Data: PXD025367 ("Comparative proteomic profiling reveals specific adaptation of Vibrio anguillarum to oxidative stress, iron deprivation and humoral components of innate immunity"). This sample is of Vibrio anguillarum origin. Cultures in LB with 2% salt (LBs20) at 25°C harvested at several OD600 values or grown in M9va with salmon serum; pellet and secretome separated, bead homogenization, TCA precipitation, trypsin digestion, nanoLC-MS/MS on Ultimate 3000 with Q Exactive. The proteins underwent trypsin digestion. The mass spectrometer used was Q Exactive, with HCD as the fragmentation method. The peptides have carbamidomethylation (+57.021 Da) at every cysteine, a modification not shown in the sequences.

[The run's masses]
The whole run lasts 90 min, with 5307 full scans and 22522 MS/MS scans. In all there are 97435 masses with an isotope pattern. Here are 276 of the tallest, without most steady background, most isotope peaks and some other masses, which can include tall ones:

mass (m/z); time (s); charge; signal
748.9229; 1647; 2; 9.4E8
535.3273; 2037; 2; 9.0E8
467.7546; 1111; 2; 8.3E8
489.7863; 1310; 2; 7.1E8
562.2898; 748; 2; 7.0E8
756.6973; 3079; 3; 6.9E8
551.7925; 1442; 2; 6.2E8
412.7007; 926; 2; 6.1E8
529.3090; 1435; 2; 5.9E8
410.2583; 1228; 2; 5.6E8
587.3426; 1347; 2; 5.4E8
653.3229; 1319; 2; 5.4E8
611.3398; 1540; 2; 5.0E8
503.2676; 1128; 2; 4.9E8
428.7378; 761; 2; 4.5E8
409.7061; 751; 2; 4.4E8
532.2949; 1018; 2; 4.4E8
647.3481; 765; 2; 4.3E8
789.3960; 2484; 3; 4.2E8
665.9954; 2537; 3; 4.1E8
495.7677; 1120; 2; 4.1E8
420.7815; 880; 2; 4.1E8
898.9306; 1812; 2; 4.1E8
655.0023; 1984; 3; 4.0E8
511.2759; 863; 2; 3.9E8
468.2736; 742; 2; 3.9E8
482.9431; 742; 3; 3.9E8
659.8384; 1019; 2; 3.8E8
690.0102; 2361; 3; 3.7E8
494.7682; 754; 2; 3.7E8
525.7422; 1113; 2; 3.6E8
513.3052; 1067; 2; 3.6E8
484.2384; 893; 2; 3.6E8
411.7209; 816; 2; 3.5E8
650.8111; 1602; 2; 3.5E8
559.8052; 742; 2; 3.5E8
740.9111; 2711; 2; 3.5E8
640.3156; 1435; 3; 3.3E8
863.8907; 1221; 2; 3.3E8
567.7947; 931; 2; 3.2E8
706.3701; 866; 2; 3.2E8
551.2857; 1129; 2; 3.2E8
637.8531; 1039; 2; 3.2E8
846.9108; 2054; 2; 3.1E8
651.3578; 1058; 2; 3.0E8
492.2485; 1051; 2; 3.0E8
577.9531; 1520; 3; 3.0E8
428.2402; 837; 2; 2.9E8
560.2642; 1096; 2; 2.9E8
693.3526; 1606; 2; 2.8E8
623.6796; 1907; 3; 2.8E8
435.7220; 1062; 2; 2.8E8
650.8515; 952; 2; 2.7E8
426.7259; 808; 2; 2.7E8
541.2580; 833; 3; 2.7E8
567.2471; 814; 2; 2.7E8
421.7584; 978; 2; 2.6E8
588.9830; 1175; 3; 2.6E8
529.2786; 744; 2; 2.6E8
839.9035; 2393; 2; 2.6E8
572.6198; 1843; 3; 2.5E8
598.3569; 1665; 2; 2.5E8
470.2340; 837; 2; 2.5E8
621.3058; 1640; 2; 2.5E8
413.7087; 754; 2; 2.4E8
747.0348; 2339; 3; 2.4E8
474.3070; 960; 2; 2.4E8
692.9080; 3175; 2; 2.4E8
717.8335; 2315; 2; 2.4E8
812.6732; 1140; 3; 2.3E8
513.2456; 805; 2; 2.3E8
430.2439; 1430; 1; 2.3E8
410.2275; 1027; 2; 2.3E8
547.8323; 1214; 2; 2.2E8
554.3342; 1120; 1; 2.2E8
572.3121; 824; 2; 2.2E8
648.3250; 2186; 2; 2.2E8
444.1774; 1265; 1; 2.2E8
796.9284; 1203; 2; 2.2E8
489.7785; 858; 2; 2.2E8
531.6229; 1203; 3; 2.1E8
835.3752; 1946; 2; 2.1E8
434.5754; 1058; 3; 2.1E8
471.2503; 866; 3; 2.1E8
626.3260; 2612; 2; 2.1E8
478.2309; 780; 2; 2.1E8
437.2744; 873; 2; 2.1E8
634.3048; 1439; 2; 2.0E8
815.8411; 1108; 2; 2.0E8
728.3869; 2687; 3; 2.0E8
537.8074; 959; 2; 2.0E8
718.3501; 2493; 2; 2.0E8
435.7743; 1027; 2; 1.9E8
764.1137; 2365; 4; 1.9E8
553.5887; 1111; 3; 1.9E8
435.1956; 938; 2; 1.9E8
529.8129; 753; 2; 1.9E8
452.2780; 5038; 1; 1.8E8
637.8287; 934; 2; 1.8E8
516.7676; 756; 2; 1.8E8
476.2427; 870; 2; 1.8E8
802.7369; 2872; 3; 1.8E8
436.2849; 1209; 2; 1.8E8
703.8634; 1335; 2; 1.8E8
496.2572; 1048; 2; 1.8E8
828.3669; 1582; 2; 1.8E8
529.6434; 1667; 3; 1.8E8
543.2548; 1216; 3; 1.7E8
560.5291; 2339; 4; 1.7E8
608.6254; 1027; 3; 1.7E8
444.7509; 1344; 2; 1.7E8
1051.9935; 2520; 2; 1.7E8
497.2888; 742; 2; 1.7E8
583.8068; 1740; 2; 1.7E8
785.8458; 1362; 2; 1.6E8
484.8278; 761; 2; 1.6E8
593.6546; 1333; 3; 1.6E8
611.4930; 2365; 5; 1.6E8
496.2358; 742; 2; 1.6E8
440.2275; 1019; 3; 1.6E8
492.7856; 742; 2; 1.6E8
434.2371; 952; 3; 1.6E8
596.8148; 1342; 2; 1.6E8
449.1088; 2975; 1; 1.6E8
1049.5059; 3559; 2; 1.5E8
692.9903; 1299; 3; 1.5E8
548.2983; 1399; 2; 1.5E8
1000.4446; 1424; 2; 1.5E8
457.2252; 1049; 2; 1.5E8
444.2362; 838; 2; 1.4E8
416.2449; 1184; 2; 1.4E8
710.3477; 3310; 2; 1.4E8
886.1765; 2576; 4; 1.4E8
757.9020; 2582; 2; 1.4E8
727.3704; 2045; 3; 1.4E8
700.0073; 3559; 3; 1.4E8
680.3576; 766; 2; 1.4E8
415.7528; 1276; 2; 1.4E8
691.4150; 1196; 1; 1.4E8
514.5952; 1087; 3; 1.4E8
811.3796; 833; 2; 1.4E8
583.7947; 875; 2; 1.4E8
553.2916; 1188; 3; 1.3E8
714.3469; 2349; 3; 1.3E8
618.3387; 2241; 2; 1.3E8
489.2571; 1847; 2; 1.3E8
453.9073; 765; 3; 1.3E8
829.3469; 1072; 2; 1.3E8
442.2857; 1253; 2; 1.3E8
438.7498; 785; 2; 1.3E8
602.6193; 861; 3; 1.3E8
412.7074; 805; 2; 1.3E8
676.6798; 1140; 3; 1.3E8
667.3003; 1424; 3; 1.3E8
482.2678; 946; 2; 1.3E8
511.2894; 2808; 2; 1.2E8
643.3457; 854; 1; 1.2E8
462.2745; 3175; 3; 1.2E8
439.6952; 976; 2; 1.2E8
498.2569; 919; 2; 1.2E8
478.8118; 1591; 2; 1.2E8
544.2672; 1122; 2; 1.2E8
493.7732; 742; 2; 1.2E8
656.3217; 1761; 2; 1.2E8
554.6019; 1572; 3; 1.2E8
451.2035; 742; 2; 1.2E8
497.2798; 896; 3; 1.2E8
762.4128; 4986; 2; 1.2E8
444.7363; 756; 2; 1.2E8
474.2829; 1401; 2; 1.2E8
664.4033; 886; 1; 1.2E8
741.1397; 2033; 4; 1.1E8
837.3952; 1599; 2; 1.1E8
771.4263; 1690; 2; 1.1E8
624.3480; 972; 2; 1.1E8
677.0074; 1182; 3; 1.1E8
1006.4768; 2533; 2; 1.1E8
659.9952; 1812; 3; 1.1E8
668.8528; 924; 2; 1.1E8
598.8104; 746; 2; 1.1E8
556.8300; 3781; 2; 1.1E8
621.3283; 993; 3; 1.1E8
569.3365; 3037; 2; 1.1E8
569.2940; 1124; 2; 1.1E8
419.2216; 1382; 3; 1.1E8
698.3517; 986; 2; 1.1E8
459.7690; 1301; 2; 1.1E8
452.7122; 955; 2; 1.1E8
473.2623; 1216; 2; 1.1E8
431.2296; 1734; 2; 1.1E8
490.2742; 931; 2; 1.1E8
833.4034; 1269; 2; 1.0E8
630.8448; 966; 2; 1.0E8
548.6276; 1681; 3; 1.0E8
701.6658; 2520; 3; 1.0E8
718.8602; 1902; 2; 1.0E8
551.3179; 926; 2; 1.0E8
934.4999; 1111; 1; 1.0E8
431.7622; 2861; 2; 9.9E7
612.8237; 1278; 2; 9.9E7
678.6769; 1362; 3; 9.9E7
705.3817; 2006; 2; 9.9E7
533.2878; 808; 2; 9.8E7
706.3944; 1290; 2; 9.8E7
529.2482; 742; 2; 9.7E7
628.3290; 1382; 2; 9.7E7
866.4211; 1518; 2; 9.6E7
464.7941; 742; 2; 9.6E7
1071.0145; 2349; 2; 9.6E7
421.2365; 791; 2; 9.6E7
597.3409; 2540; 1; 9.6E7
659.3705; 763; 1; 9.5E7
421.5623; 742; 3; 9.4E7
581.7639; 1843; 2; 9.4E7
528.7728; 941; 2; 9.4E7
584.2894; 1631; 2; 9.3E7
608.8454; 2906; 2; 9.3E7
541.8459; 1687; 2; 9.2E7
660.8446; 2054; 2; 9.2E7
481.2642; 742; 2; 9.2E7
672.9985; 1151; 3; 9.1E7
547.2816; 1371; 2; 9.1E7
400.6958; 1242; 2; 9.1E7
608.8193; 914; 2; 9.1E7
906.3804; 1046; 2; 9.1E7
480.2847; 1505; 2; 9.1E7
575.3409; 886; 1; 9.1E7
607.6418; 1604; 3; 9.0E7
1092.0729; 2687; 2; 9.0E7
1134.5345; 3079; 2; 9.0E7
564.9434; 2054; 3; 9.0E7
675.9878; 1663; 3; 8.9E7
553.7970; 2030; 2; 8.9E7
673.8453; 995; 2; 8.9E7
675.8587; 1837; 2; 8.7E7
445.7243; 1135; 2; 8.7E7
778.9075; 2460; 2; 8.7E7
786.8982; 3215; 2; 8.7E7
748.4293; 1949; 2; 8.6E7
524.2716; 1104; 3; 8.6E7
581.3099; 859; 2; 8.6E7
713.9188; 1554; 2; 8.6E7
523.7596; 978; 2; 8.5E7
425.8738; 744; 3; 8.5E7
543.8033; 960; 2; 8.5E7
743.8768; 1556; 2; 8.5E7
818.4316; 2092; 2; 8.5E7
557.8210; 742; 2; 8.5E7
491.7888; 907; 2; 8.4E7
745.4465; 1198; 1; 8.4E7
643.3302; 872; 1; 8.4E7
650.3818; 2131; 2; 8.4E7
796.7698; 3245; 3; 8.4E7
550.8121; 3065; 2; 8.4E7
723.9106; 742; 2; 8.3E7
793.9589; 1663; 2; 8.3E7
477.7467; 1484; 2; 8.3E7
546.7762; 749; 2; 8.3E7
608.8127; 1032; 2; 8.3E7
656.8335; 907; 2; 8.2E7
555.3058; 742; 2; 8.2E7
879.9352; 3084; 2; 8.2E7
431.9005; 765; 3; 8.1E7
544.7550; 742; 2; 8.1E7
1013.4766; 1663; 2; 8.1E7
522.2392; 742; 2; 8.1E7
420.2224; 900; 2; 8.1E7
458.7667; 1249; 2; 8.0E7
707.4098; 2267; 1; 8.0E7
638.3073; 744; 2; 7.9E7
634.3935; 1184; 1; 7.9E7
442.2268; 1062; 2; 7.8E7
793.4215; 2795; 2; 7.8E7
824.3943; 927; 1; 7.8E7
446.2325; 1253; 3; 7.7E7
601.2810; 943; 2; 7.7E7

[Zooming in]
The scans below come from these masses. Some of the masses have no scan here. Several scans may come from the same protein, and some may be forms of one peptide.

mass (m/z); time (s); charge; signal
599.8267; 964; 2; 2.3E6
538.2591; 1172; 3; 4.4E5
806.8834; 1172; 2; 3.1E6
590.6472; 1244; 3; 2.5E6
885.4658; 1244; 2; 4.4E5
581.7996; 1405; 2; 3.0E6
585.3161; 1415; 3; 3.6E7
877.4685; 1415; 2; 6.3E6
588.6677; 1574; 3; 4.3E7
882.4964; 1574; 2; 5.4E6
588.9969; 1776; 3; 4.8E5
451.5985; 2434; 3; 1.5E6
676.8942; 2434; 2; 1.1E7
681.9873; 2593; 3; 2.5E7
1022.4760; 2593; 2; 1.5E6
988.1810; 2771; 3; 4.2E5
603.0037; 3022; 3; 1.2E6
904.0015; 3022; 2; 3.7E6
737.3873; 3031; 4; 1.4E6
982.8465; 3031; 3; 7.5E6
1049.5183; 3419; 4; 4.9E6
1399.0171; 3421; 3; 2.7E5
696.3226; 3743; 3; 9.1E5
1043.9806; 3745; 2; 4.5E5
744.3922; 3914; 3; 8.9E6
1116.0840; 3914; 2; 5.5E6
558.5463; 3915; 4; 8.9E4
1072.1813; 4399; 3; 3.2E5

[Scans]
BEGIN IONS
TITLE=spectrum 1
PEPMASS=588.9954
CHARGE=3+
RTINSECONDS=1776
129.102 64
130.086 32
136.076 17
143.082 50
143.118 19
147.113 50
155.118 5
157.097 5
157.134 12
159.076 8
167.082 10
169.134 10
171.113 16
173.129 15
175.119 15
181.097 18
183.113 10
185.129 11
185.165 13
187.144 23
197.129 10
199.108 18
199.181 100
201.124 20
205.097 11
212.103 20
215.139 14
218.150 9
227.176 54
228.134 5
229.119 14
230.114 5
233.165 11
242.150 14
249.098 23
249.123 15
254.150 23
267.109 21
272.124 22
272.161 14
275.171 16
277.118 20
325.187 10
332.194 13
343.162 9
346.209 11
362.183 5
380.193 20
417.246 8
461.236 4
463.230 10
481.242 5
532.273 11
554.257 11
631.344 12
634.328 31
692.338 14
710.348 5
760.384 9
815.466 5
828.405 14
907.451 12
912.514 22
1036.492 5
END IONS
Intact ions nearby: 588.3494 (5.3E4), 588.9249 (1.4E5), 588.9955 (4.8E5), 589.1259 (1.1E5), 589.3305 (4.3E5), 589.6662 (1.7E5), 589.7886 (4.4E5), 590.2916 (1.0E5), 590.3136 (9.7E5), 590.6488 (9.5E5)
Proposed peptide: ILASLPTIQ[Deamidated]HCLAAGAK (speculative, 25%)
Fragment ions: 129.102 [y1-H2O], 130.086 [y1-NH3], 147.113 [y1], 199.181 [a2], 201.124 [y2-NH3], 218.150 [y2], 227.176 [b2], 254.150 [int LAS-H2O], 272.161 [int LAS], 275.171 [y3], 346.209 [y4], 380.193 [int IQ[Deamidated]H], 417.246 [y5], 481.242 [int TIQ[Deamidated]H], 634.328 [y12(2+)]

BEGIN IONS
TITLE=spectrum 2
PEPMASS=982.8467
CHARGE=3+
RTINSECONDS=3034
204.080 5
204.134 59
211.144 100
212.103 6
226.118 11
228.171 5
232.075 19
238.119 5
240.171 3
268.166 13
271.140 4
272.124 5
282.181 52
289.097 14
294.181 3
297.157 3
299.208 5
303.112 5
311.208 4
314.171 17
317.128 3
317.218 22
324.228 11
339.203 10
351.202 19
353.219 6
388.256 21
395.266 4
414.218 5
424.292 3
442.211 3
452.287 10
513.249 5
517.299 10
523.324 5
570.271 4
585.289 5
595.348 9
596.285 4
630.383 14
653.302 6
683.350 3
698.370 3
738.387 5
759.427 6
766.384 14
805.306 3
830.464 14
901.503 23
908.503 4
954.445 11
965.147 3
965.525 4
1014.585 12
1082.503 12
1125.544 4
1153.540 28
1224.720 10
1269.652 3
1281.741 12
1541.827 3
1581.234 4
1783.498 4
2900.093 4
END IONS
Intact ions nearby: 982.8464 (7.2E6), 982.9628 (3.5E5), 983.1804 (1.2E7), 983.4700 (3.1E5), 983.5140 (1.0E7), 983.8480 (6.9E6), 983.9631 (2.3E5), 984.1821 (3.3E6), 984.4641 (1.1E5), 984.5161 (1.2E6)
Proposed peptide: AQASTHGIGMQAPIACAGPLLAAELEALGK (firm, 99%)
Fragment ions: 204.080 [int AC-CO], 204.134 [y2], 211.144 [int PI], 226.118 [int AGP], 232.075 [int AC], 268.166 [int GPL], 271.140 [b3], 272.124 [int AAE], 282.181 [int API], 289.097 [int CAG], 297.157 [int QAP], 299.208 [y3-H2O], 303.112 [int ACA], 314.171 [int AEL], 317.128 [int GMQ], 317.218 [y3], 324.228 [int PLL], 339.203 [int AGPL], 353.219 [int APIA], 388.256 [y4], 395.266 [int PLLA], 442.211 [int PIAC], 513.249 [int PIACA], 517.299 [y5], 570.271 [int PIACAG], 595.348 [int PLLAAE], 596.285 [b6], 630.383 [y6], 653.302 [b7], 738.387 [a8], 759.427 [y7], 766.384 [b8], 830.464 [y8], 901.503 [y9], 954.445 [b10], 1014.585 [y10], 1082.503 [b11], 1125.544 [a12], 1153.540 [b12], 1224.720 [y12], 1281.741 [y13]

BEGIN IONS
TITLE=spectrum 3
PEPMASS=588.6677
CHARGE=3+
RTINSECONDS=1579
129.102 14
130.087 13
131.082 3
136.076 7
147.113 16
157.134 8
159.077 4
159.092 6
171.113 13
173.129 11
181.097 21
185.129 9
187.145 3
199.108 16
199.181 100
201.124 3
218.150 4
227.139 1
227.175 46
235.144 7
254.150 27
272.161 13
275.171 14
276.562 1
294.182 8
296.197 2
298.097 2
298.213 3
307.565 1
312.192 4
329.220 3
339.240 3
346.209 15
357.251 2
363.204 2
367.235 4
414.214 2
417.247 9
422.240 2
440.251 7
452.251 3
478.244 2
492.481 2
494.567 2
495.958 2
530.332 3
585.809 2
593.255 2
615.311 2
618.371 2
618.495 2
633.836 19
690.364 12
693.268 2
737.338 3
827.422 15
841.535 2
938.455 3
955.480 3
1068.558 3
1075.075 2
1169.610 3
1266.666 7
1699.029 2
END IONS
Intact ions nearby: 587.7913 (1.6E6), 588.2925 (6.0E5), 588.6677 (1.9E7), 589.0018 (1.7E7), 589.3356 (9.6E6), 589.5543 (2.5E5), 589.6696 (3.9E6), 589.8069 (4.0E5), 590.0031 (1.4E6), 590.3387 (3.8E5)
Proposed peptide: ILASLPTIQHCLAAGAK (firm, 99%)
Fragment ions: 129.102 [y1-H2O], 130.087 [y1-NH3], 131.082 [int AS-CO], 147.113 [y1], 157.134 [int LA-CO], 159.077 [int AS], 171.113 [int PT-CO], 181.097 [int PT-H2O], 185.129 [int LA], 199.108 [int PT], 199.181 [a2], 201.124 [y2-NH3], 218.150 [y2], 227.175 [b2], 254.150 [int LAS-H2O], 272.161 [int LAS], 275.171 [y3], 294.182 [int LPT-H2O], 298.097 [int HC], 298.213 [b3], 312.192 [int LPT], 346.209 [y4], 367.235 [b4-H2O], 414.214 [y8(2+)], 417.247 [y5], 440.251 [int PTIQ], 478.244 [y9(2+)], 530.332 [y6], 633.836 [y12(2+)], 690.364 [y7], 737.338 [int PTIQHC], 827.422 [y8], 938.455 [y9-NH3], 955.480 [y9], 1068.558 [y10], 1169.610 [y11], 1266.666 [y12]

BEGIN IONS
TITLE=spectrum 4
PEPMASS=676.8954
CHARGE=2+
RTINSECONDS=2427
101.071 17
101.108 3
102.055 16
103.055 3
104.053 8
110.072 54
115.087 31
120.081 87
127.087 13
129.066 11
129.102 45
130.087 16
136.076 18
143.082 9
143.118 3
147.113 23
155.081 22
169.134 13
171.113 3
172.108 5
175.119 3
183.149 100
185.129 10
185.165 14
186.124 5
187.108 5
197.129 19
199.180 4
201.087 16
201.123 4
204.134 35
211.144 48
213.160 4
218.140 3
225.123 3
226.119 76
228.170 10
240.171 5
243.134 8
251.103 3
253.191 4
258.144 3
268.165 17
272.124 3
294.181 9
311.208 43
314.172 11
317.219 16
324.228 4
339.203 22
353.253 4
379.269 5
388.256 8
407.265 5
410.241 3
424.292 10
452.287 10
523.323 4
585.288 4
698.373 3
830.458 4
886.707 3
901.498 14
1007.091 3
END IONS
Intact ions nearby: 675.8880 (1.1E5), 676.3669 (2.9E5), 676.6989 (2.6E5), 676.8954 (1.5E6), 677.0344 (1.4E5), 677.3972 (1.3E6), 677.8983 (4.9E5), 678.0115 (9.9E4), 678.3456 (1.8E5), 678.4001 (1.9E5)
Relative to scan 2, the neutral mass is about 1593.74 Da lighter. Recurring here: scan 2's y2, y3, y4, y8 and y9.
Proposed peptide: AGPLLAAELEALGK (firm, 99%)
Fragment ions: 101.071 [a2], 101.108 [imm K], 102.055 [imm E], 129.066 [b2], 129.102 [y1-H2O], 130.087 [y1-NH3], 147.113 [y1], 186.124 [y2-H2O], 187.108 [y2-NH3], 204.134 [y2], 226.119 [b3], 268.165 [int GPL], 272.124 [int AAE], 311.208 [a4], 314.172 [int AEL], 317.219 [y3], 324.228 [int PLL], 339.203 [b4], 388.256 [y4], 424.292 [a5], 452.287 [b5], 523.323 [b6], 830.458 [y8], 901.498 [y9]

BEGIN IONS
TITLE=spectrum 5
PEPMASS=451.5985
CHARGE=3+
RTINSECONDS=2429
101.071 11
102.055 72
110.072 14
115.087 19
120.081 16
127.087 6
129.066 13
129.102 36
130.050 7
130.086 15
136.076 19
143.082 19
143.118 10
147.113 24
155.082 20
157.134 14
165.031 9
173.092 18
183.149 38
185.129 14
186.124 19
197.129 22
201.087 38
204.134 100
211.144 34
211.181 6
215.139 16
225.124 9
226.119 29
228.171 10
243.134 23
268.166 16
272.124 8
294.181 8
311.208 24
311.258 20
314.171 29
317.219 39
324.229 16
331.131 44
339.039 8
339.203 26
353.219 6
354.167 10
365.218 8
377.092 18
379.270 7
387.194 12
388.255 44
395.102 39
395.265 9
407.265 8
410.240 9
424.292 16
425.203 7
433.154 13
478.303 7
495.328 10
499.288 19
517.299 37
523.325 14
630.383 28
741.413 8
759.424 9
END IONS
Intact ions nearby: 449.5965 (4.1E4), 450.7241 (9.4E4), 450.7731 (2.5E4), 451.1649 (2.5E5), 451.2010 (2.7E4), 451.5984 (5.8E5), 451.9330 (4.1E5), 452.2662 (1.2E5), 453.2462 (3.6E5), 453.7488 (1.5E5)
The same neutral mass as scan 4, at another charge and at about the same time. Recurring here: scan 4's b2, b3, b4, b6, y1, y2, y3 and y4.
Proposed peptide: AGPLLAAELEALGK (firm, 99%)
Fragment ions: 101.071 [a2], 102.055 [imm E], 129.066 [b2], 129.102 [y1-H2O], 130.086 [y1-NH3], 147.113 [y1], 186.124 [y2-H2O], 204.134 [y2], 226.119 [b3], 268.166 [int GPL], 272.124 [int AAE], 311.208 [a4], 314.171 [int AEL], 317.219 [y3], 324.229 [int PLL], 339.203 [b4], 388.255 [y4], 395.265 [int PLLA], 495.328 [a6], 499.288 [y5-H2O], 517.299 [y5], 523.325 [b6], 630.383 [y6], 741.413 [y7-H2O], 759.424 [y7]

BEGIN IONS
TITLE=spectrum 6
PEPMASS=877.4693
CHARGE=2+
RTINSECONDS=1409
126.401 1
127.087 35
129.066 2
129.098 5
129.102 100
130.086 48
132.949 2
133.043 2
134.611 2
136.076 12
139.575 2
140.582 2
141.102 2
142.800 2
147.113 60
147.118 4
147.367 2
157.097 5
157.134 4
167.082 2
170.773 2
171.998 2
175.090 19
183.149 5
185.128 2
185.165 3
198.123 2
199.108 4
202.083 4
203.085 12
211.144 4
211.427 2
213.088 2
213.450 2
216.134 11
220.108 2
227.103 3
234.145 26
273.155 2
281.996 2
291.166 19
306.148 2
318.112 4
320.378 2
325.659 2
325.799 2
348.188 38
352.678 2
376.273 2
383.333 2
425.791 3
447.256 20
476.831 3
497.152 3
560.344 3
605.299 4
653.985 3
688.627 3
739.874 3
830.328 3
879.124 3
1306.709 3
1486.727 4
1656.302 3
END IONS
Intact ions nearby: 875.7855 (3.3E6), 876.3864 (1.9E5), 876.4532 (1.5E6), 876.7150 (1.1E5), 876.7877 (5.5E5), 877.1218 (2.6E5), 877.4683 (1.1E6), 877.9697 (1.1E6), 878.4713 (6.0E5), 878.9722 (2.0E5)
Proposed peptide: AMDNPERPLVAIVGGSK (firm, 98%)
Fragment ions: 129.102 [y1-H2O], 130.086 [y1-NH3], 147.113 [y1], 157.097 [int VG], 157.134 [int AI-CO], 175.090 [a2], 183.149 [int PL-CO], 185.128 [int AI], 199.108 [int PE-CO], 202.083 [int GGS], 203.085 [b2], 211.144 [int PL], 216.134 [y2-H2O], 227.103 [int PE], 234.145 [y2], 273.155 [y3-H2O], 291.166 [y3], 318.112 [b3], 348.188 [y4], 447.256 [y5], 560.344 [y6]

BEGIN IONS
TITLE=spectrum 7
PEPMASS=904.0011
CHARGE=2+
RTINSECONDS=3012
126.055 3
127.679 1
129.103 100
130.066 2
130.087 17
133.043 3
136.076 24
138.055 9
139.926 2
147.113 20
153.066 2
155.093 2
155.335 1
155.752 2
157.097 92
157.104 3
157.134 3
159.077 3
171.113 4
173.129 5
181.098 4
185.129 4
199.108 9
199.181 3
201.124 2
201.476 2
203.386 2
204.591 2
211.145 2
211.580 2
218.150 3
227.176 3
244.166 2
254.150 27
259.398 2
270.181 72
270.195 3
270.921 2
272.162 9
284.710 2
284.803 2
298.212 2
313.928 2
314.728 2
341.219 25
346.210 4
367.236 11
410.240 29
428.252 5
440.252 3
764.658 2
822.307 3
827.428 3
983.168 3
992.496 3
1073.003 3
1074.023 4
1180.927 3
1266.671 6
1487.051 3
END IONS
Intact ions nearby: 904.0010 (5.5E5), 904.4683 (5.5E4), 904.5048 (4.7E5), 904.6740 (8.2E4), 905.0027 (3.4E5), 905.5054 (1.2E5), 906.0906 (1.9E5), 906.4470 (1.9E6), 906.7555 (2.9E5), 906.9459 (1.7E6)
Against scan 3, the neutral mass is about 43.01 Da heavier. Recurring here: that scan's y1, y2, y4, y8 and y12. Moved by the same mass: scan 3's b2 to 270.181, b3 to 341.219.
Proposed peptide: [Carbamyl]-ILASLPTIQHCLAAGAK (good, 90%)
Fragment ions: 129.103 [a1], 130.087 [y1-NH3], 133.043 [imm C(cam)], 147.113 [y1], 157.097 [b1], 157.134 [int LA-CO], 159.077 [int AS], 171.113 [int PT-CO], 181.098 [int PT-H2O], 185.129 [int LA], 199.108 [int PT], 201.124 [y2-NH3], 211.145 [int LP], 218.150 [y2], 254.150 [int LAS-H2O], 270.181 [b2], 272.162 [int LAS], 341.219 [b3], 346.210 [y4], 410.240 [b4-H2O], 428.252 [b4], 440.252 [int PTIQ], 827.428 [y8], 1266.671 [y12]

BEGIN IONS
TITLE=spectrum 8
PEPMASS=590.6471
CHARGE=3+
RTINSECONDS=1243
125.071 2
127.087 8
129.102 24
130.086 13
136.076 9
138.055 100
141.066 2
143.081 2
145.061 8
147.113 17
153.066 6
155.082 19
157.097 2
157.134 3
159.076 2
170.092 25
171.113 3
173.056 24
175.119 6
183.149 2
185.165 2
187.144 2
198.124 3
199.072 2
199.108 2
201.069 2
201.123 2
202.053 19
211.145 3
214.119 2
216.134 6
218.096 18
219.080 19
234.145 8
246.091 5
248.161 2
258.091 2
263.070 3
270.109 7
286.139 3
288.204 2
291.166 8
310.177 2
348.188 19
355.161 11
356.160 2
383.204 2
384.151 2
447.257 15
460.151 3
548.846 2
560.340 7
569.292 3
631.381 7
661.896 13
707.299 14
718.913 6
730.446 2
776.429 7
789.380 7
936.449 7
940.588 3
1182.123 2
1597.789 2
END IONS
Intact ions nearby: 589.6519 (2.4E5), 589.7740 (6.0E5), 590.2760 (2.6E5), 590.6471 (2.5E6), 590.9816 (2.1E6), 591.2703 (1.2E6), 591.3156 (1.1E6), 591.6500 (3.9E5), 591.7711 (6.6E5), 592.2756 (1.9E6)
Compared with scan 6, the neutral mass is about 16.00 Da heavier. Recurring here: that scan's y1, y2, y3, y4, y5 and y6. Moved by the same mass: that scan's b2 to 219.080.
Proposed peptide: AM[Oxidation]DNPERPLVAIVGGSK (firm, 99%)
Fragment ions: 129.102 [y1-H2O], 130.086 [y1-NH3], 147.113 [y1], 155.082 [b2-CH4SO], 201.069 [b2-H2O], 214.119 [int VGG], 216.134 [y2-H2O], 219.080 [b2], 234.145 [y2], 270.109 [b3-CH4SO], 291.166 [y3], 348.188 [y4], 383.204 [int PER], 384.151 [b4-CH4SO], 447.257 [y5], 548.846 [y11(2+)], 560.340 [y6], 631.381 [y7], 661.896 [y13(2+)], 718.913 [y14(2+)], 730.446 [y8], 776.429 [y15(2+)], 940.588 [y10]

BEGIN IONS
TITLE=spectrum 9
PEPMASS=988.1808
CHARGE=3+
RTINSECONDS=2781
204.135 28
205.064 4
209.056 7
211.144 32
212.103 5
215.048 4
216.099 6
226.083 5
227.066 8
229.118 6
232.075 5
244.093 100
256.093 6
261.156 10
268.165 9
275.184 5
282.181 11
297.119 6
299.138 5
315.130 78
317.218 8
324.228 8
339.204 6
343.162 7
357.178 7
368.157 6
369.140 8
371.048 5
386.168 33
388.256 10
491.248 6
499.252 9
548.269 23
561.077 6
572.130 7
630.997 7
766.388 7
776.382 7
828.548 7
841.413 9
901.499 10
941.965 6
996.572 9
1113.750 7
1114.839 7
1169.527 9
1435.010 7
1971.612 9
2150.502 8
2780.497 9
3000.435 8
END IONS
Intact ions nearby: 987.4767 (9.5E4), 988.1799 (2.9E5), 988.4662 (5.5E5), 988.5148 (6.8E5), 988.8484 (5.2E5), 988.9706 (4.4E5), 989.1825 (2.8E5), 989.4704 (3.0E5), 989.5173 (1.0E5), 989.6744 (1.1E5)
Relative to scan 2, this peptide measures about 16.00 Da heavier. The peaks in common include scan 2's b8, y2, y3, y4 and y9. Shifted by that mass: that scan's b12 to 1169.527.
Proposed peptide: AQASTHGIGM[Oxidation]QAPIACAGPLLAAELEALGK (tentative, 60%)
Fragment ions: 204.135 [y2], 317.218 [y3], 388.256 [y4], 766.388 [b8], 901.499 [y9], 996.572 [y10-H2O], 1169.527 [b12]
Another precursor seems to contribute: DQAAIDQVMIDLDGTENK/2 at m/z 988.47, with 244.093 [b2], 261.156 [y2], 315.130 [b3], 386.168 [b4], 491.248 [y4], 499.252 [b5], 548.269 [y5], 776.382 [y7]

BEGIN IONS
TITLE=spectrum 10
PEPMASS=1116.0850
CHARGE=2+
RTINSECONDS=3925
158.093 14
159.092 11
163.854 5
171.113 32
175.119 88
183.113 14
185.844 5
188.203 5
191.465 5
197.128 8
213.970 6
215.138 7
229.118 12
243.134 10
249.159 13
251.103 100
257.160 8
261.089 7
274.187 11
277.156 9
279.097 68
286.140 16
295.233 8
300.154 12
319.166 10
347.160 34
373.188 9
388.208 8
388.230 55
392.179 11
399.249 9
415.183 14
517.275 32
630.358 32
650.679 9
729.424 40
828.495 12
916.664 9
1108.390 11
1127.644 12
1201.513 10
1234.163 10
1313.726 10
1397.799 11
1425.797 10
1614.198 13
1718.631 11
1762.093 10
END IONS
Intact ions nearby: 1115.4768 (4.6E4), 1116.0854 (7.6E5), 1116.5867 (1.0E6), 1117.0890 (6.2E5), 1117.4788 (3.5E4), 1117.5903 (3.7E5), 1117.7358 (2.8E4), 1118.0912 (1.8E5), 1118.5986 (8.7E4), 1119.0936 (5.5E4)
Proposed peptide: DYLDGLELNAGELVVLENVR (firm, 99%)
Fragment ions: 158.093 [y1-NH3], 171.113 [int GL], 175.119 [y1], 215.138 [int LE-CO], 229.118 [int LD], 243.134 [int LE], 249.159 [int YL-CO], 251.103 [a2], 257.160 [y2-NH3], 261.089 [b2-H2O], 274.187 [y2], 277.156 [int YL], 279.097 [b2], 286.140 [int LDG], 300.154 [int GLE], 388.230 [y3], 392.179 [b3], 415.183 [int DGLE], 517.275 [y4], 630.358 [y5], 729.424 [y6], 828.495 [y7], 1127.644 [y10], 1425.797 [y13]

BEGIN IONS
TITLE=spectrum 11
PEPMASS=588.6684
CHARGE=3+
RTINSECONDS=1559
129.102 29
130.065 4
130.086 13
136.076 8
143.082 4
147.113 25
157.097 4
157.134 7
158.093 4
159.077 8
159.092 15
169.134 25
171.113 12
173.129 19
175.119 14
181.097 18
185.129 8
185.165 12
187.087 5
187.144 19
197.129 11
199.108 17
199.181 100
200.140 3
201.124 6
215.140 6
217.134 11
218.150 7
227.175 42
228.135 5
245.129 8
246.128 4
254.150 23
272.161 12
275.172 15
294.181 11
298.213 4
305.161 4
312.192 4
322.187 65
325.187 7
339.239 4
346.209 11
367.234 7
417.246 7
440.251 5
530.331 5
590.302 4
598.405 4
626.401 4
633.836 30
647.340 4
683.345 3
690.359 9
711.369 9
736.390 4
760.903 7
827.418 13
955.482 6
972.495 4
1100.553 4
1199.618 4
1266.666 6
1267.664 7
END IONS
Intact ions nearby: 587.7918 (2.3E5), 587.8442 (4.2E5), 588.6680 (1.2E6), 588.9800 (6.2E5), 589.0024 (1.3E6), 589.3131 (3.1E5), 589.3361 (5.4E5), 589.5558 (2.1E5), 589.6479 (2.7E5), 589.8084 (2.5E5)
The same precursor as scan 3 and at about the same time. The peaks in common include scan 3's y4, y5, y6, y7, y8, y9, y12 and y12(2+).
Proposed peptide: ILASLPTIQHCLAAGAK (firm, 99%)
Fragment ions: 129.102 [y1-H2O], 130.086 [y1-NH3], 143.082 [int AA], 147.113 [y1], 157.134 [int LA-CO], 159.077 [int AS], 171.113 [int PT-CO], 181.097 [int PT-H2O], 185.129 [int LA], 187.144 [int TI-CO], 197.129 [int TI-H2O], 199.108 [int PT], 199.181 [a2], 200.140 [y2-H2O], 201.124 [y2-NH3], 215.140 [int TI], 218.150 [y2], 227.175 [b2], 254.150 [int LAS-H2O], 272.161 [int LAS], 275.172 [y3], 294.181 [int LPT-H2O], 298.213 [b3], 312.192 [int LPT], 346.209 [y4], 367.234 [b4-H2O], 417.246 [y5], 440.251 [int PTIQ], 530.331 [y6], 633.836 [y12(2+)], 690.359 [y7], 760.903 [y15-NH3(2+)], 827.418 [y8], 955.482 [y9], 1266.666 [y12], 1267.664 [y12 iso1]

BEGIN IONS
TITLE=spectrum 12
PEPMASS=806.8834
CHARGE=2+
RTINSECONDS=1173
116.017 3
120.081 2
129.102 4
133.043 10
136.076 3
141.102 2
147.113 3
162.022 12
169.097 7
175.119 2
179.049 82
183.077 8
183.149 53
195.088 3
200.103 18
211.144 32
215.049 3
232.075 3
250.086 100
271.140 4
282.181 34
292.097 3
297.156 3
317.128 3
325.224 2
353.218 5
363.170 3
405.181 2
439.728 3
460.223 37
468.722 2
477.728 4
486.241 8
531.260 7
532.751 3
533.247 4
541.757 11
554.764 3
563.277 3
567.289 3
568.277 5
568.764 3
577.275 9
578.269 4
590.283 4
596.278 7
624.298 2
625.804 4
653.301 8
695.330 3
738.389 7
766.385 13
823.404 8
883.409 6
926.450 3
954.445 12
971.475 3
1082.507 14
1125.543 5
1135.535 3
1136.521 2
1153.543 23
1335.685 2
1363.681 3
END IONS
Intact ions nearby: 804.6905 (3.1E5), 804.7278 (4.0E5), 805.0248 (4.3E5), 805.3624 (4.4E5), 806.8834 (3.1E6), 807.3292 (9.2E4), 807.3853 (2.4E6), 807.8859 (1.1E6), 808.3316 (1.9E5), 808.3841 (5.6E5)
Against scan 2, the neutral mass is about 1333.77 Da lighter. Shared peaks include that scan's b3, b6, b7, b8, b10, b11 and b12.
Proposed peptide: AQASTHGIGMQAPIAC (firm, 98%)
Fragment ions: 133.043 [imm C(cam)], 141.102 [int AP-CO], 169.097 [int AP], 179.049 [y1], 183.077 [b2-NH3], 183.149 [int PI-CO], 195.088 [int HG], 200.103 [b2], 211.144 [int PI], 232.075 [y2-H2O], 250.086 [y2], 271.140 [b3], 282.181 [int API], 297.156 [int QAP], 317.128 [int GMQ], 353.218 [int APIA], 363.170 [y3], 460.223 [y4], 468.722 [b10-H2O(2+)], 477.728 [b10(2+)], 531.260 [y5], 532.751 [b11-H2O(2+)], 533.247 [b11-NH3(2+)], 541.757 [b11(2+)], 568.764 [b12-NH3(2+)], 577.275 [b12(2+)], 578.269 [b6-H2O], 596.278 [b6], 625.804 [b13(2+)], 653.301 [b7], 738.389 [a8], 766.385 [b8], 823.404 [b9], 926.450 [a10], 954.445 [b10], 1082.507 [b11], 1125.543 [a12], 1135.535 [b12-H2O], 1136.521 [b12-NH3], 1153.543 [b12], 1335.685 [a14], 1363.681 [b14]

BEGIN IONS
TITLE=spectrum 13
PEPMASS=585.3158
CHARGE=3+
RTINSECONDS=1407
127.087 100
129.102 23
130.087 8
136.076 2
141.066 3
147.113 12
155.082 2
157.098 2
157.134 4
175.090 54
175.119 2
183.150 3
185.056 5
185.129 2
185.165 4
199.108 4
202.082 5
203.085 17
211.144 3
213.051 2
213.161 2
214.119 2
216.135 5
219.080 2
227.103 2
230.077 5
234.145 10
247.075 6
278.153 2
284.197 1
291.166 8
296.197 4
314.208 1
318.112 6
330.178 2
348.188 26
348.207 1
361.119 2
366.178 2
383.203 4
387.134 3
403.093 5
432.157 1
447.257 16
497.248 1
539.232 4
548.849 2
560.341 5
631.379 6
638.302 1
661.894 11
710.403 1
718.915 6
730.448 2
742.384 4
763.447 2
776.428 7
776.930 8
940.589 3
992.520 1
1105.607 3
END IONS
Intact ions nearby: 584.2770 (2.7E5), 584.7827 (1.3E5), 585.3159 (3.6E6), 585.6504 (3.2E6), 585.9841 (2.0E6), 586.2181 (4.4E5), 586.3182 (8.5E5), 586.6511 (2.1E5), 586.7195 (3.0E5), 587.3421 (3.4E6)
The same neutral mass as scan 6, in a different charge state and at about the same time. Recurring here: that scan's b2, b3, y1, y2, y3, y4, y5 and y6.
Proposed peptide: AMDNPERPLVAIVGGSK (firm, 99%)
Fragment ions: 129.102 [y1-H2O], 130.087 [y1-NH3], 147.113 [y1], 157.098 [int VG], 157.134 [int AI-CO], 175.090 [a2], 183.150 [int PL-CO], 185.129 [int AI], 185.165 [int LV-CO], 199.108 [int PE-CO], 202.082 [int GGS], 203.085 [b2], 211.144 [int PL], 213.161 [int LV], 214.119 [int VGG], 216.135 [y2-H2O], 219.080 [int MD-CO], 227.103 [int PE], 230.077 [int DN], 234.145 [y2], 247.075 [int MD], 284.197 [int LVA], 291.166 [y3], 318.112 [b3], 330.178 [y4-H2O], 348.188 [y4], 361.119 [int MDN], 383.203 [int PER], 432.157 [b4], 447.257 [y5], 497.248 [int NPER], 548.849 [y11(2+)], 560.341 [y6], 631.379 [y7], 661.894 [y13(2+)], 710.403 [y14-NH3(2+)], 718.915 [y14(2+)], 730.448 [y8], 776.428 [y15(2+)], 776.930 [y15(2+) iso1], 940.589 [y10]

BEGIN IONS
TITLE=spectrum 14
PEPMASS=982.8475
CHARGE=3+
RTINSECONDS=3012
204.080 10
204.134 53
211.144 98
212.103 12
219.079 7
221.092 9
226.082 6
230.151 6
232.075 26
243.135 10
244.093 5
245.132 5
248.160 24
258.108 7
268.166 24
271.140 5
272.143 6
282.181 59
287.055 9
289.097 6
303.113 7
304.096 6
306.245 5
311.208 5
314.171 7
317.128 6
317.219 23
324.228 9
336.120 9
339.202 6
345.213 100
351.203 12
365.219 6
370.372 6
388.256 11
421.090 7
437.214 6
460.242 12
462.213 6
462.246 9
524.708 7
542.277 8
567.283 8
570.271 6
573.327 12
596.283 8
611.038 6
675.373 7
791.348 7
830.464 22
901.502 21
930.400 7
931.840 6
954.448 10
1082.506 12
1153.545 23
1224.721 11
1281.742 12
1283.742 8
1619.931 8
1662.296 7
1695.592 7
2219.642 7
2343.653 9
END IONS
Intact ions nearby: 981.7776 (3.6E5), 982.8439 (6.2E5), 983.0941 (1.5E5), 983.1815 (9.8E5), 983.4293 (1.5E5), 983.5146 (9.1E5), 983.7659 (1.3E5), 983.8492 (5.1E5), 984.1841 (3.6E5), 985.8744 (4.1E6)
The same precursor as scan 2 and at about the same time. The peaks in common include that scan's b12, y2, y3, y4, y8, y9, y12 and y13.
Proposed peptide: AQASTHGIGMQAPIACAGPLLAAELEALGK (good, 90%)
Fragment ions: 204.134 [y2], 268.166 [int GPL], 271.140 [b3], 282.181 [int API], 289.097 [int CAG], 303.113 [int ACA], 314.171 [int AEL], 317.128 [int GMQ], 317.219 [y3], 324.228 [int PLL], 339.202 [int AGPL], 388.256 [y4], 570.271 [int PIACAG], 596.283 [b6], 830.464 [y8], 901.502 [y9], 954.448 [b10], 1082.506 [b11], 1153.545 [b12], 1224.721 [y12], 1281.742 [y13]

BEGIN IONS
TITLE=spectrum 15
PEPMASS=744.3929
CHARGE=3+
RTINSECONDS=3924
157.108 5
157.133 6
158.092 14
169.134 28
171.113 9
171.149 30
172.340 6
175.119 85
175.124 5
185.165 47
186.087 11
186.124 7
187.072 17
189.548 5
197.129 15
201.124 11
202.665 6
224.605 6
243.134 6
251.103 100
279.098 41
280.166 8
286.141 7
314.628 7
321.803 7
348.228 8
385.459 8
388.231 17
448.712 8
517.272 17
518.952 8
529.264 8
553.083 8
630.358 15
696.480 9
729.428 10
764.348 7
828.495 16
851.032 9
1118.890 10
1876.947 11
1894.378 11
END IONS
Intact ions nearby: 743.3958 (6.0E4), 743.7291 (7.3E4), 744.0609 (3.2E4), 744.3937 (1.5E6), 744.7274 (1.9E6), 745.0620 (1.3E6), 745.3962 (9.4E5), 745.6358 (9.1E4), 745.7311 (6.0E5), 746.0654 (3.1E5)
Same neutral mass as scan 10, at another charge and at about the same time. Shared peaks include that scan's b2, y1, y3, y4, y5, y6 and y7.
Proposed peptide: DYLDGLELNAGELVVLENVR (good, 90%)
Fragment ions: 157.108 [y1-H2O], 158.092 [y1-NH3], 171.113 [int GL], 175.119 [y1], 186.087 [int NA], 187.072 [int GE], 243.134 [int LE], 251.103 [a2], 279.098 [b2], 286.141 [int LDG], 388.231 [y3], 517.272 [y4], 630.358 [y5], 729.428 [y6], 828.495 [y7]

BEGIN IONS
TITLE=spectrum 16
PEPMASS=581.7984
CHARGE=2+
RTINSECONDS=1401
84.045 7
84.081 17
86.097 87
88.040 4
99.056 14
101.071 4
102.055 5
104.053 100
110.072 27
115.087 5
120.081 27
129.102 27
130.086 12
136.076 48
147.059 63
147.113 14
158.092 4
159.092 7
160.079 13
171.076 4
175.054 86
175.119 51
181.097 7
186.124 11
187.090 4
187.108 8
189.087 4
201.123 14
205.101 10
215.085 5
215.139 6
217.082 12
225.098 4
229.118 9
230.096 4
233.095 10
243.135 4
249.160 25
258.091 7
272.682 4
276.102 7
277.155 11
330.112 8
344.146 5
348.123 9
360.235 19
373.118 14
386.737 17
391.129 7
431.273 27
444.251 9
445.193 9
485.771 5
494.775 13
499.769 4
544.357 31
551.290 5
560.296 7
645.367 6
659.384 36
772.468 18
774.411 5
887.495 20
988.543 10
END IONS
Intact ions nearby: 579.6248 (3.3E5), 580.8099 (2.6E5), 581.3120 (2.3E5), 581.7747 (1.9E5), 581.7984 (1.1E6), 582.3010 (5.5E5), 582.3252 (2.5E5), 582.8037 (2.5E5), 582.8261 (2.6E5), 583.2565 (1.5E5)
Proposed peptide: [Carbamyl]-MTDLDLAGKR (good, 90%)
Fragment ions: 84.081 [imm K-NH3], 86.097 [imm L/I], 88.040 [imm D], 104.053 [imm M], 147.059 [a1], 158.092 [y1-NH3], 175.054 [b1], 175.119 [y1], 186.124 [int GK], 189.087 [int TD-CO], 201.123 [int DL-CO], 217.082 [int TD], 229.118 [int DL], 258.091 [b2-H2O], 272.682 [y5(2+)], 276.102 [b2], 344.146 [int DLD], 360.235 [y3], 373.118 [b3-H2O], 386.737 [y7(2+)], 391.129 [b3], 431.273 [y4], 444.251 [y8(2+)], 445.193 [int TDLD], 485.771 [y9-H2O(2+)], 494.775 [y9(2+)], 544.357 [y5], 659.384 [y6], 772.468 [y7], 887.495 [y8], 988.543 [y9]

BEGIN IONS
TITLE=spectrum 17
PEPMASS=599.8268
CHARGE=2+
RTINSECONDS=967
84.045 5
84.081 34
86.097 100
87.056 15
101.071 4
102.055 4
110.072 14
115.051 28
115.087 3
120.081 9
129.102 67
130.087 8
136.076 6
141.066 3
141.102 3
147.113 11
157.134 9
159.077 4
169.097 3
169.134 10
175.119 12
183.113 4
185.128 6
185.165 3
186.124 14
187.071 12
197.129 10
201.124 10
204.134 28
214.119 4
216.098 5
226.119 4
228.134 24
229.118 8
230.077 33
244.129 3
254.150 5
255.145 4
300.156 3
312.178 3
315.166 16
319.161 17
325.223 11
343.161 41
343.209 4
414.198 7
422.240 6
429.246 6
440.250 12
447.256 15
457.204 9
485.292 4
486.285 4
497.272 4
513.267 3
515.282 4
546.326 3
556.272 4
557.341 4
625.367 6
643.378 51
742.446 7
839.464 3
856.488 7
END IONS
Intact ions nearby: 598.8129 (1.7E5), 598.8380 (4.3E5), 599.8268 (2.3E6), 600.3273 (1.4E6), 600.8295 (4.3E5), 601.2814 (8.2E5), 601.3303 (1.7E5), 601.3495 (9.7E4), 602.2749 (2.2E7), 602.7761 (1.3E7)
Proposed peptide: [Carbamyl]-ADLNVPVKDGK (good, 90%)
Fragment ions: 84.081 [imm K-NH3], 86.097 [imm L/I], 87.056 [a1], 115.051 [b1], 129.102 [y1-H2O], 130.087 [y1-NH3], 147.113 [y1], 169.134 [int VP-CO], 186.124 [y2-H2O], 197.129 [int VP], 201.124 [int DL-CO], 204.134 [y2], 214.119 [int NV], 228.134 [int LN], 229.118 [int DL], 230.077 [b2], 244.129 [int KD], 315.166 [a3], 319.161 [y3], 325.223 [int PVK], 343.161 [b3], 429.246 [y4-H2O], 440.250 [int PVKD], 447.256 [y4], 457.204 [b4], 485.292 [y9(2+)], 497.272 [int PVKDG], 546.326 [y5], 556.272 [b5], 625.367 [y6-H2O], 643.378 [y6], 742.446 [y7], 839.464 [y8-NH3], 856.488 [y8]

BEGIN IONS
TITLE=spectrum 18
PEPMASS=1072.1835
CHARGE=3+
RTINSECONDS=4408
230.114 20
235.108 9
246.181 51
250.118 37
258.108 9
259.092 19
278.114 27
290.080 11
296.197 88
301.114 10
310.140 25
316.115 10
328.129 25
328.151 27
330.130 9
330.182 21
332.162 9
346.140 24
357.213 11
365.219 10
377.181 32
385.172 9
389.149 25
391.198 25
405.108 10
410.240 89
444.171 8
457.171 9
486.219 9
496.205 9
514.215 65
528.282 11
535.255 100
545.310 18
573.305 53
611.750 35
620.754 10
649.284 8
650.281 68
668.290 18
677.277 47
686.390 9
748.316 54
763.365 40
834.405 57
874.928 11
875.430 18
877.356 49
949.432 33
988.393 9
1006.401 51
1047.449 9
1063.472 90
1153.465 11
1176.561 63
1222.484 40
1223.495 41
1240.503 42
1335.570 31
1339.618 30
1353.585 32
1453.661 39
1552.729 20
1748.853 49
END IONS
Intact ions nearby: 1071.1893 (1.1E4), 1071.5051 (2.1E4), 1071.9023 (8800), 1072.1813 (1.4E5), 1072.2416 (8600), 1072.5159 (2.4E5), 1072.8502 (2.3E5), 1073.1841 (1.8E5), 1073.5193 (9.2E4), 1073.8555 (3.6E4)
Proposed peptide: PTEGEYAEEFSLLPVVNYLNDALDCEVK (firm, 99%)
Fragment ions: 235.108 [int YA], 246.181 [y2], 250.118 [int NY-CO], 259.092 [int EE], 278.114 [int NY], 290.080 [int CE], 296.197 [int PVV], 301.114 [int NDA], 310.140 [b3-H2O], 316.115 [int EGE], 328.151 [b3], 330.130 [int AEE], 357.213 [y3-H2O], 377.181 [int VNY], 385.172 [b4], 389.149 [int LDC], 391.198 [int NYL], 405.108 [int DCE], 410.240 [int PVVN], 486.219 [a5], 496.205 [b5-H2O], 514.215 [b5], 535.255 [y4], 573.305 [int PVVNY], 649.284 [a6], 650.281 [y5], 677.277 [b6], 686.390 [int PVVNYL], 748.316 [b7], 763.365 [y6], 834.405 [y7], 874.928 [y15(2+)], 875.430 [y15(2+) iso1], 877.356 [b8], 949.432 [y8], 988.393 [b9-H2O], 1006.401 [b9], 1063.472 [y9], 1153.465 [b10], 1176.561 [y10], 1222.484 [b11-H2O], 1223.495 [b11-H2O iso1], 1240.503 [b11], 1335.570 [b12-H2O], 1339.618 [y11], 1353.585 [b12], 1453.661 [y12], 1552.729 [y13], 1748.853 [y15]

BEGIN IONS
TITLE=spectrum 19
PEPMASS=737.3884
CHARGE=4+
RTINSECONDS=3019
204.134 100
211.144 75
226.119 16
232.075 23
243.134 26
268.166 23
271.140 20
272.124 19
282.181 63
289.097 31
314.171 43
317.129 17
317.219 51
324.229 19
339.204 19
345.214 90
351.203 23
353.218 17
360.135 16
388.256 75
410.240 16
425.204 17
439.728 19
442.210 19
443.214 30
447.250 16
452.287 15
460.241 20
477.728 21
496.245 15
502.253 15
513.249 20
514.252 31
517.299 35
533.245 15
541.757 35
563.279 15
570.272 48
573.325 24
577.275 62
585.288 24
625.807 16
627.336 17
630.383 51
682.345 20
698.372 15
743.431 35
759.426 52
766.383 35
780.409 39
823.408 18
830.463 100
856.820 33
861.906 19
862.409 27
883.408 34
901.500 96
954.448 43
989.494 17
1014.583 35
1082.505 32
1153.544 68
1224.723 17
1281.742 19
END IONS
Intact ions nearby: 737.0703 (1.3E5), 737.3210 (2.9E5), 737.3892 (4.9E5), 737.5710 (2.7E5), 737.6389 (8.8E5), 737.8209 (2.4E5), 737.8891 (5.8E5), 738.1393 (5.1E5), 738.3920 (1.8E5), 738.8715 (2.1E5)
Same neutral mass as scan 14, in a different charge state and at about the same time. Shared peaks include that scan's b12, y2, y3, y4, y8, y9, y12 and y13.
Proposed peptide: AQASTHGIGMQAPIACAGPLLAAELEALGK (firm, 99%)
Fragment ions: 204.134 [y2], 211.144 [int PI], 226.119 [int AGP], 232.075 [int AC], 243.134 [int EL], 268.166 [int GPL], 271.140 [b3], 272.124 [int AAE], 282.181 [int API], 289.097 [int CAG], 314.171 [int AEL], 317.129 [int GMQ], 317.219 [y3], 324.229 [int PLL], 339.204 [int AGPL], 353.218 [int APIA], 360.135 [int ACAG], 388.256 [y4], 410.240 [int QAPI], 442.210 [int PIAC], 443.214 [int AELE], 477.728 [b10(2+)], 513.249 [int PIACA], 517.299 [y5], 533.245 [b11-NH3(2+)], 541.757 [b11(2+)], 570.272 [int PIACAG], 577.275 [b12(2+)], 625.807 [b13(2+)], 630.383 [y6], 682.345 [b14(2+)], 759.426 [y7], 766.383 [b8], 823.408 [b9], 830.463 [y8], 861.906 [b18(2+)], 862.409 [b18(2+) iso1], 901.500 [y9], 954.448 [b10], 1014.583 [y10], 1082.505 [b11], 1153.544 [b12], 1224.723 [y12], 1281.742 [y13]

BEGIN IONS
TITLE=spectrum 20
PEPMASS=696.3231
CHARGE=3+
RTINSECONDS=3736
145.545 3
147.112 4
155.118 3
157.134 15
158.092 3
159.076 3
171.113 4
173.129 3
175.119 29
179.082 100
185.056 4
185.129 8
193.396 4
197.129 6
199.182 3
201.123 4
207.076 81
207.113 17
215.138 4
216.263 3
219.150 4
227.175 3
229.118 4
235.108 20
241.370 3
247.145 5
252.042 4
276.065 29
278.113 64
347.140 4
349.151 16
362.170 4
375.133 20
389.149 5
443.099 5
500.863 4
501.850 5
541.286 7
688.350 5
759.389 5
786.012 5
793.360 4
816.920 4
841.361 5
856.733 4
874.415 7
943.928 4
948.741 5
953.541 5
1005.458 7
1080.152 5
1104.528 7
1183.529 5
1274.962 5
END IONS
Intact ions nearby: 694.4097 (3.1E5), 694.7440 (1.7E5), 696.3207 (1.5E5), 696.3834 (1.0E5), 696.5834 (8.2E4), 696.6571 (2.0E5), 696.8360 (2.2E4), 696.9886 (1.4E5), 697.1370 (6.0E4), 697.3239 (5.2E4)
Proposed peptide: [Carbamyl]-YAALCDVFVMDAFGTAHR (good, 90%)
Fragment ions: 157.134 [int AL-CO], 158.092 [y1-NH3], 159.076 [int GT], 175.119 [y1], 179.082 [a1], 185.129 [int AL], 207.076 [b1], 219.150 [int VF-CO], 247.145 [int VF], 276.065 [int CD], 278.113 [b2], 349.151 [b3], 362.170 [int DVF], 375.133 [int CDV], 389.149 [int LCD], 541.286 [y5], 688.350 [y6], 759.389 [y7], 874.415 [y8], 1005.458 [y9], 1104.528 [y10]

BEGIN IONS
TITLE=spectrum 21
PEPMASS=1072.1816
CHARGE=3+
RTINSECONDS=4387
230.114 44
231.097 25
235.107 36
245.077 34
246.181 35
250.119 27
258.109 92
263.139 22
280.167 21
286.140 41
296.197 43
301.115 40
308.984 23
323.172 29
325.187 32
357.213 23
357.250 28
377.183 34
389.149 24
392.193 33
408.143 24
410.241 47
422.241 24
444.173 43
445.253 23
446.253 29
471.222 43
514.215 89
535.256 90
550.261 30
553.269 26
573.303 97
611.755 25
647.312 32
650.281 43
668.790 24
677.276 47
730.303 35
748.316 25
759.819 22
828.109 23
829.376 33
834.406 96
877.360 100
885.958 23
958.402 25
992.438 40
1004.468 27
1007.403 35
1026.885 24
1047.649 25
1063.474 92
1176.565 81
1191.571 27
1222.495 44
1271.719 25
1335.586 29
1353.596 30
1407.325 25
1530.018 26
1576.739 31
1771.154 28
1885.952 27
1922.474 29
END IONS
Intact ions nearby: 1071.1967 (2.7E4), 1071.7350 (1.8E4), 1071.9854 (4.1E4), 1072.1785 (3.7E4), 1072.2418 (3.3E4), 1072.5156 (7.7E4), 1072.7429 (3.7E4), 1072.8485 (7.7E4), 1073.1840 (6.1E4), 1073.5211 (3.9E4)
Same precursor as scan 18 and at about the same time. Shared peaks include that scan's b8, b12, y2, y4, y5, y7, y9 and y10.
Proposed peptide: PTEGEYAEEFSLLPVVNYLNDALDCEVK (good, 90%)
Fragment ions: 246.181 [y2], 296.197 [int PVV], 301.115 [int NDA], 357.213 [y3-H2O], 377.183 [int VNY], 389.149 [int LDC], 410.241 [int PVVN], 514.215 [b5], 535.256 [y4], 573.303 [int PVVNY], 650.281 [y5], 677.276 [b6], 730.303 [b7-H2O], 748.316 [b7], 834.406 [y7], 877.360 [b8], 1063.474 [y9], 1176.565 [y10], 1222.495 [b11-H2O], 1335.586 [b12-H2O], 1353.596 [b12]

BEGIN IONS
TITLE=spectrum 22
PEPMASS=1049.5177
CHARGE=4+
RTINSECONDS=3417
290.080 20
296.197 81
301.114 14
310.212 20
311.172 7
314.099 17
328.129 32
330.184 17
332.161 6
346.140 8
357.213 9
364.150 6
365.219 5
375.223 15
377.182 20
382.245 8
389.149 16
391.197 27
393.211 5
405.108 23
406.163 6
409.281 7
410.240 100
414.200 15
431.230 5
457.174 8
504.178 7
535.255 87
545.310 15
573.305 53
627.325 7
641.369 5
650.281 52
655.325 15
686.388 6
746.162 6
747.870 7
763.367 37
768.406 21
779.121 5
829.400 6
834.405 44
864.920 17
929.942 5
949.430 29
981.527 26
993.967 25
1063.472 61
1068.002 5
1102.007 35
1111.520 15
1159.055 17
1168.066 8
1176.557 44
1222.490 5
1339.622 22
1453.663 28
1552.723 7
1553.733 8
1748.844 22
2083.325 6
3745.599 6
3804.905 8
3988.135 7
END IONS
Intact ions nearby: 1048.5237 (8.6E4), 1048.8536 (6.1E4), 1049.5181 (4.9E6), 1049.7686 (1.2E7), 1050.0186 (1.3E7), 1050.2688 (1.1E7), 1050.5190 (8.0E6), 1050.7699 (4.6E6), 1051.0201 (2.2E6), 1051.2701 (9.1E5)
Relative to scan 18, this peptide measures about 980.51 Da heavier. Shared peaks include scan 18's y7, y8, y9, y10, y11, y12, y13 and y15.
Proposed peptide: VMVTSHLGRPTEGEYAEEFSLLPVVNYLNDALDCEVK (firm, 99%)
Fragment ions: 290.080 [int CE], 296.197 [int PVV], 301.114 [int NDA], 310.212 [int LPV], 330.184 [b3], 346.140 [int EYA-H2O], 357.213 [y3-H2O], 364.150 [int EYA], 375.223 [y3], 377.182 [int VNY], 389.149 [int LDC], 391.197 [int NYL], 405.108 [int DCE], 406.163 [int EEF], 409.281 [int LPVV], 410.240 [int PVVN], 414.200 [int LNDA], 431.230 [b4], 504.178 [int DCEV], 535.255 [y4], 573.305 [int PVVNY], 627.325 [a6], 650.281 [y5], 655.325 [b6], 686.388 [int PVVNYL], 747.870 [b14(2+)], 763.367 [y6], 768.406 [b7], 829.400 [b15(2+)], 834.405 [y7], 864.920 [b16(2+)], 949.430 [y8], 981.527 [b9], 993.967 [b18(2+)], 1063.472 [y9], 1102.007 [b20-H2O(2+)], 1159.055 [b21-NH3(2+)], 1176.557 [y10], 1339.622 [y11], 1453.663 [y12], 1552.723 [y13], 1553.733 [y13 iso1], 1748.844 [y15]

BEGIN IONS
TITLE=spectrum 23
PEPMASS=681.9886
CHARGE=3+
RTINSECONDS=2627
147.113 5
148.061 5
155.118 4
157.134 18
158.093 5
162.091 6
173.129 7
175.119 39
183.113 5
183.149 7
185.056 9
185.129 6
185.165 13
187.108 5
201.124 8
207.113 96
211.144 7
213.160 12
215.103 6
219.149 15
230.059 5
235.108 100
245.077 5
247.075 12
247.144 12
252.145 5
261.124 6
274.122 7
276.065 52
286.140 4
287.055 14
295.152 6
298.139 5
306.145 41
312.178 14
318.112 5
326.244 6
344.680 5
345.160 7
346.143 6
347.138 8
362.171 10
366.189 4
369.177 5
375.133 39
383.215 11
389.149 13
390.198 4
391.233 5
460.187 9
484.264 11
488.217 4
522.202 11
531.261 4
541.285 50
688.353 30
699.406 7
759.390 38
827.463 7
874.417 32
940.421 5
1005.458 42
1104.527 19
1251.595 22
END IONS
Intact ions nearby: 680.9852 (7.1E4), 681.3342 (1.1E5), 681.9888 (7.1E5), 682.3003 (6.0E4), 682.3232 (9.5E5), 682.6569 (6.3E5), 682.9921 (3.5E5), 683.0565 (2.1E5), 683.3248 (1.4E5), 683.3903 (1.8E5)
Against scan 20, the neutral mass is about 43.00 Da lighter. Shared peaks include that scan's y1, y5, y6, y7, y8, y9 and y10. Moved by the same mass: that scan's b2 to 235.108, b3 to 306.145.
Proposed peptide: YAALCDVFVMDAFGTAHR (firm, 99%)
Fragment ions: 157.134 [int AL-CO], 158.093 [y1-NH3], 175.119 [y1], 185.129 [int AL], 187.108 [int DV-CO], 207.113 [a2], 215.103 [int DV], 219.149 [int VF-CO], 235.108 [b2], 247.075 [int MD], 247.144 [int VF], 274.122 [int LC], 276.065 [int CD], 295.152 [y2-NH3], 306.145 [b3], 312.178 [y2], 318.112 [int MDA], 344.680 [y6(2+)], 345.160 [int ALC], 346.143 [int VMD], 362.171 [int DVF], 366.189 [y3-NH3], 375.133 [int CDV], 383.215 [y3], 389.149 [int LCD], 460.187 [int ALCD], 484.264 [y4], 488.217 [int LCDV], 522.202 [int CDVF], 541.285 [y5], 688.353 [y6], 759.390 [y7], 874.417 [y8], 940.421 [b8], 1005.458 [y9], 1104.527 [y10], 1251.595 [y11]

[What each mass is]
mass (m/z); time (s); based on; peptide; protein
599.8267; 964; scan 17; [Carbamyl]-ADLNVPVKDGK; pgk
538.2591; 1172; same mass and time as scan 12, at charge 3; AQASTHGIGMQAPIAC; pgk
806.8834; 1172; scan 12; AQASTHGIGMQAPIAC; pgk
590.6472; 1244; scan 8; AM[Oxidation]DNPERPLVAIVGGSK; pgk
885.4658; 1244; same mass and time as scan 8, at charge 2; AM[Oxidation]DNPERPLVAIVGGSK; pgk
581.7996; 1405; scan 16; [Carbamyl]-MTDLDLAGKR; pgk
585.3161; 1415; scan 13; AMDNPERPLVAIVGGSK; pgk
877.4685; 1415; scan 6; AMDNPERPLVAIVGGSK; pgk
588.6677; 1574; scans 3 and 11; ILASLPTIQHCLAAGAK; pgk
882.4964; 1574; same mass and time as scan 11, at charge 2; ILASLPTIQHCLAAGAK; pgk
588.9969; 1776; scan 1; ILASLPTIQ[Deamidated]HCLAAGAK (only a guess); pgk, if the peptide is right
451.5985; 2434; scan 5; AGPLLAAELEALGK; pgk
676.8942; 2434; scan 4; AGPLLAAELEALGK; pgk
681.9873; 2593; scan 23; YAALCDVFVMDAFGTAHR; pgk
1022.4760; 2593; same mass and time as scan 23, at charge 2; YAALCDVFVMDAFGTAHR; pgk
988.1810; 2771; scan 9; AQASTHGIGM[Oxidation]QAPIACAGPLLAAELEALGK (uncertain); pgk, if the peptide is right
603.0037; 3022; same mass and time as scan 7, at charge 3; [Carbamyl]-ILASLPTIQHCLAAGAK; pgk
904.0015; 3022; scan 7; [Carbamyl]-ILASLPTIQHCLAAGAK; pgk
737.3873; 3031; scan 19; AQASTHGIGMQAPIACAGPLLAAELEALGK; pgk
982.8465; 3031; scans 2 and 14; AQASTHGIGMQAPIACAGPLLAAELEALGK; pgk
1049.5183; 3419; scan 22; VMVTSHLGRPTEGEYAEEFSLLPVVNYLNDALDCEVK; pgk
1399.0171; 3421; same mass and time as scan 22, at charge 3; VMVTSHLGRPTEGEYAEEFSLLPVVNYLNDALDCEVK; pgk
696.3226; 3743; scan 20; [Carbamyl]-YAALCDVFVMDAFGTAHR; pgk
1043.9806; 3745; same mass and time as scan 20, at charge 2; [Carbamyl]-YAALCDVFVMDAFGTAHR; pgk
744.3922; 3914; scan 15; DYLDGLELNAGELVVLENVR; pgk
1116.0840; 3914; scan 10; DYLDGLELNAGELVVLENVR; pgk
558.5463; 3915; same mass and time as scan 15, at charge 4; DYLDGLELNAGELVVLENVR; pgk
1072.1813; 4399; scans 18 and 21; PTEGEYAEEFSLLPVVNYLNDALDCEVK; pgk

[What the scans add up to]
- Scans 2, 3, 4, 5, 6, 7, 8, 10, 11, 12, 13, 14, 15, 16, 17, 18, 19, 20, 21, 22 and 23: 11 peptides of Phosphoglycerate kinase (pgk, A0A1Q1HKM5). These scans cover residues 6-15, 20-30, 37-90, 94-113 and 129-193 of its 387 residues. Scans 1 and 9 may belong here too.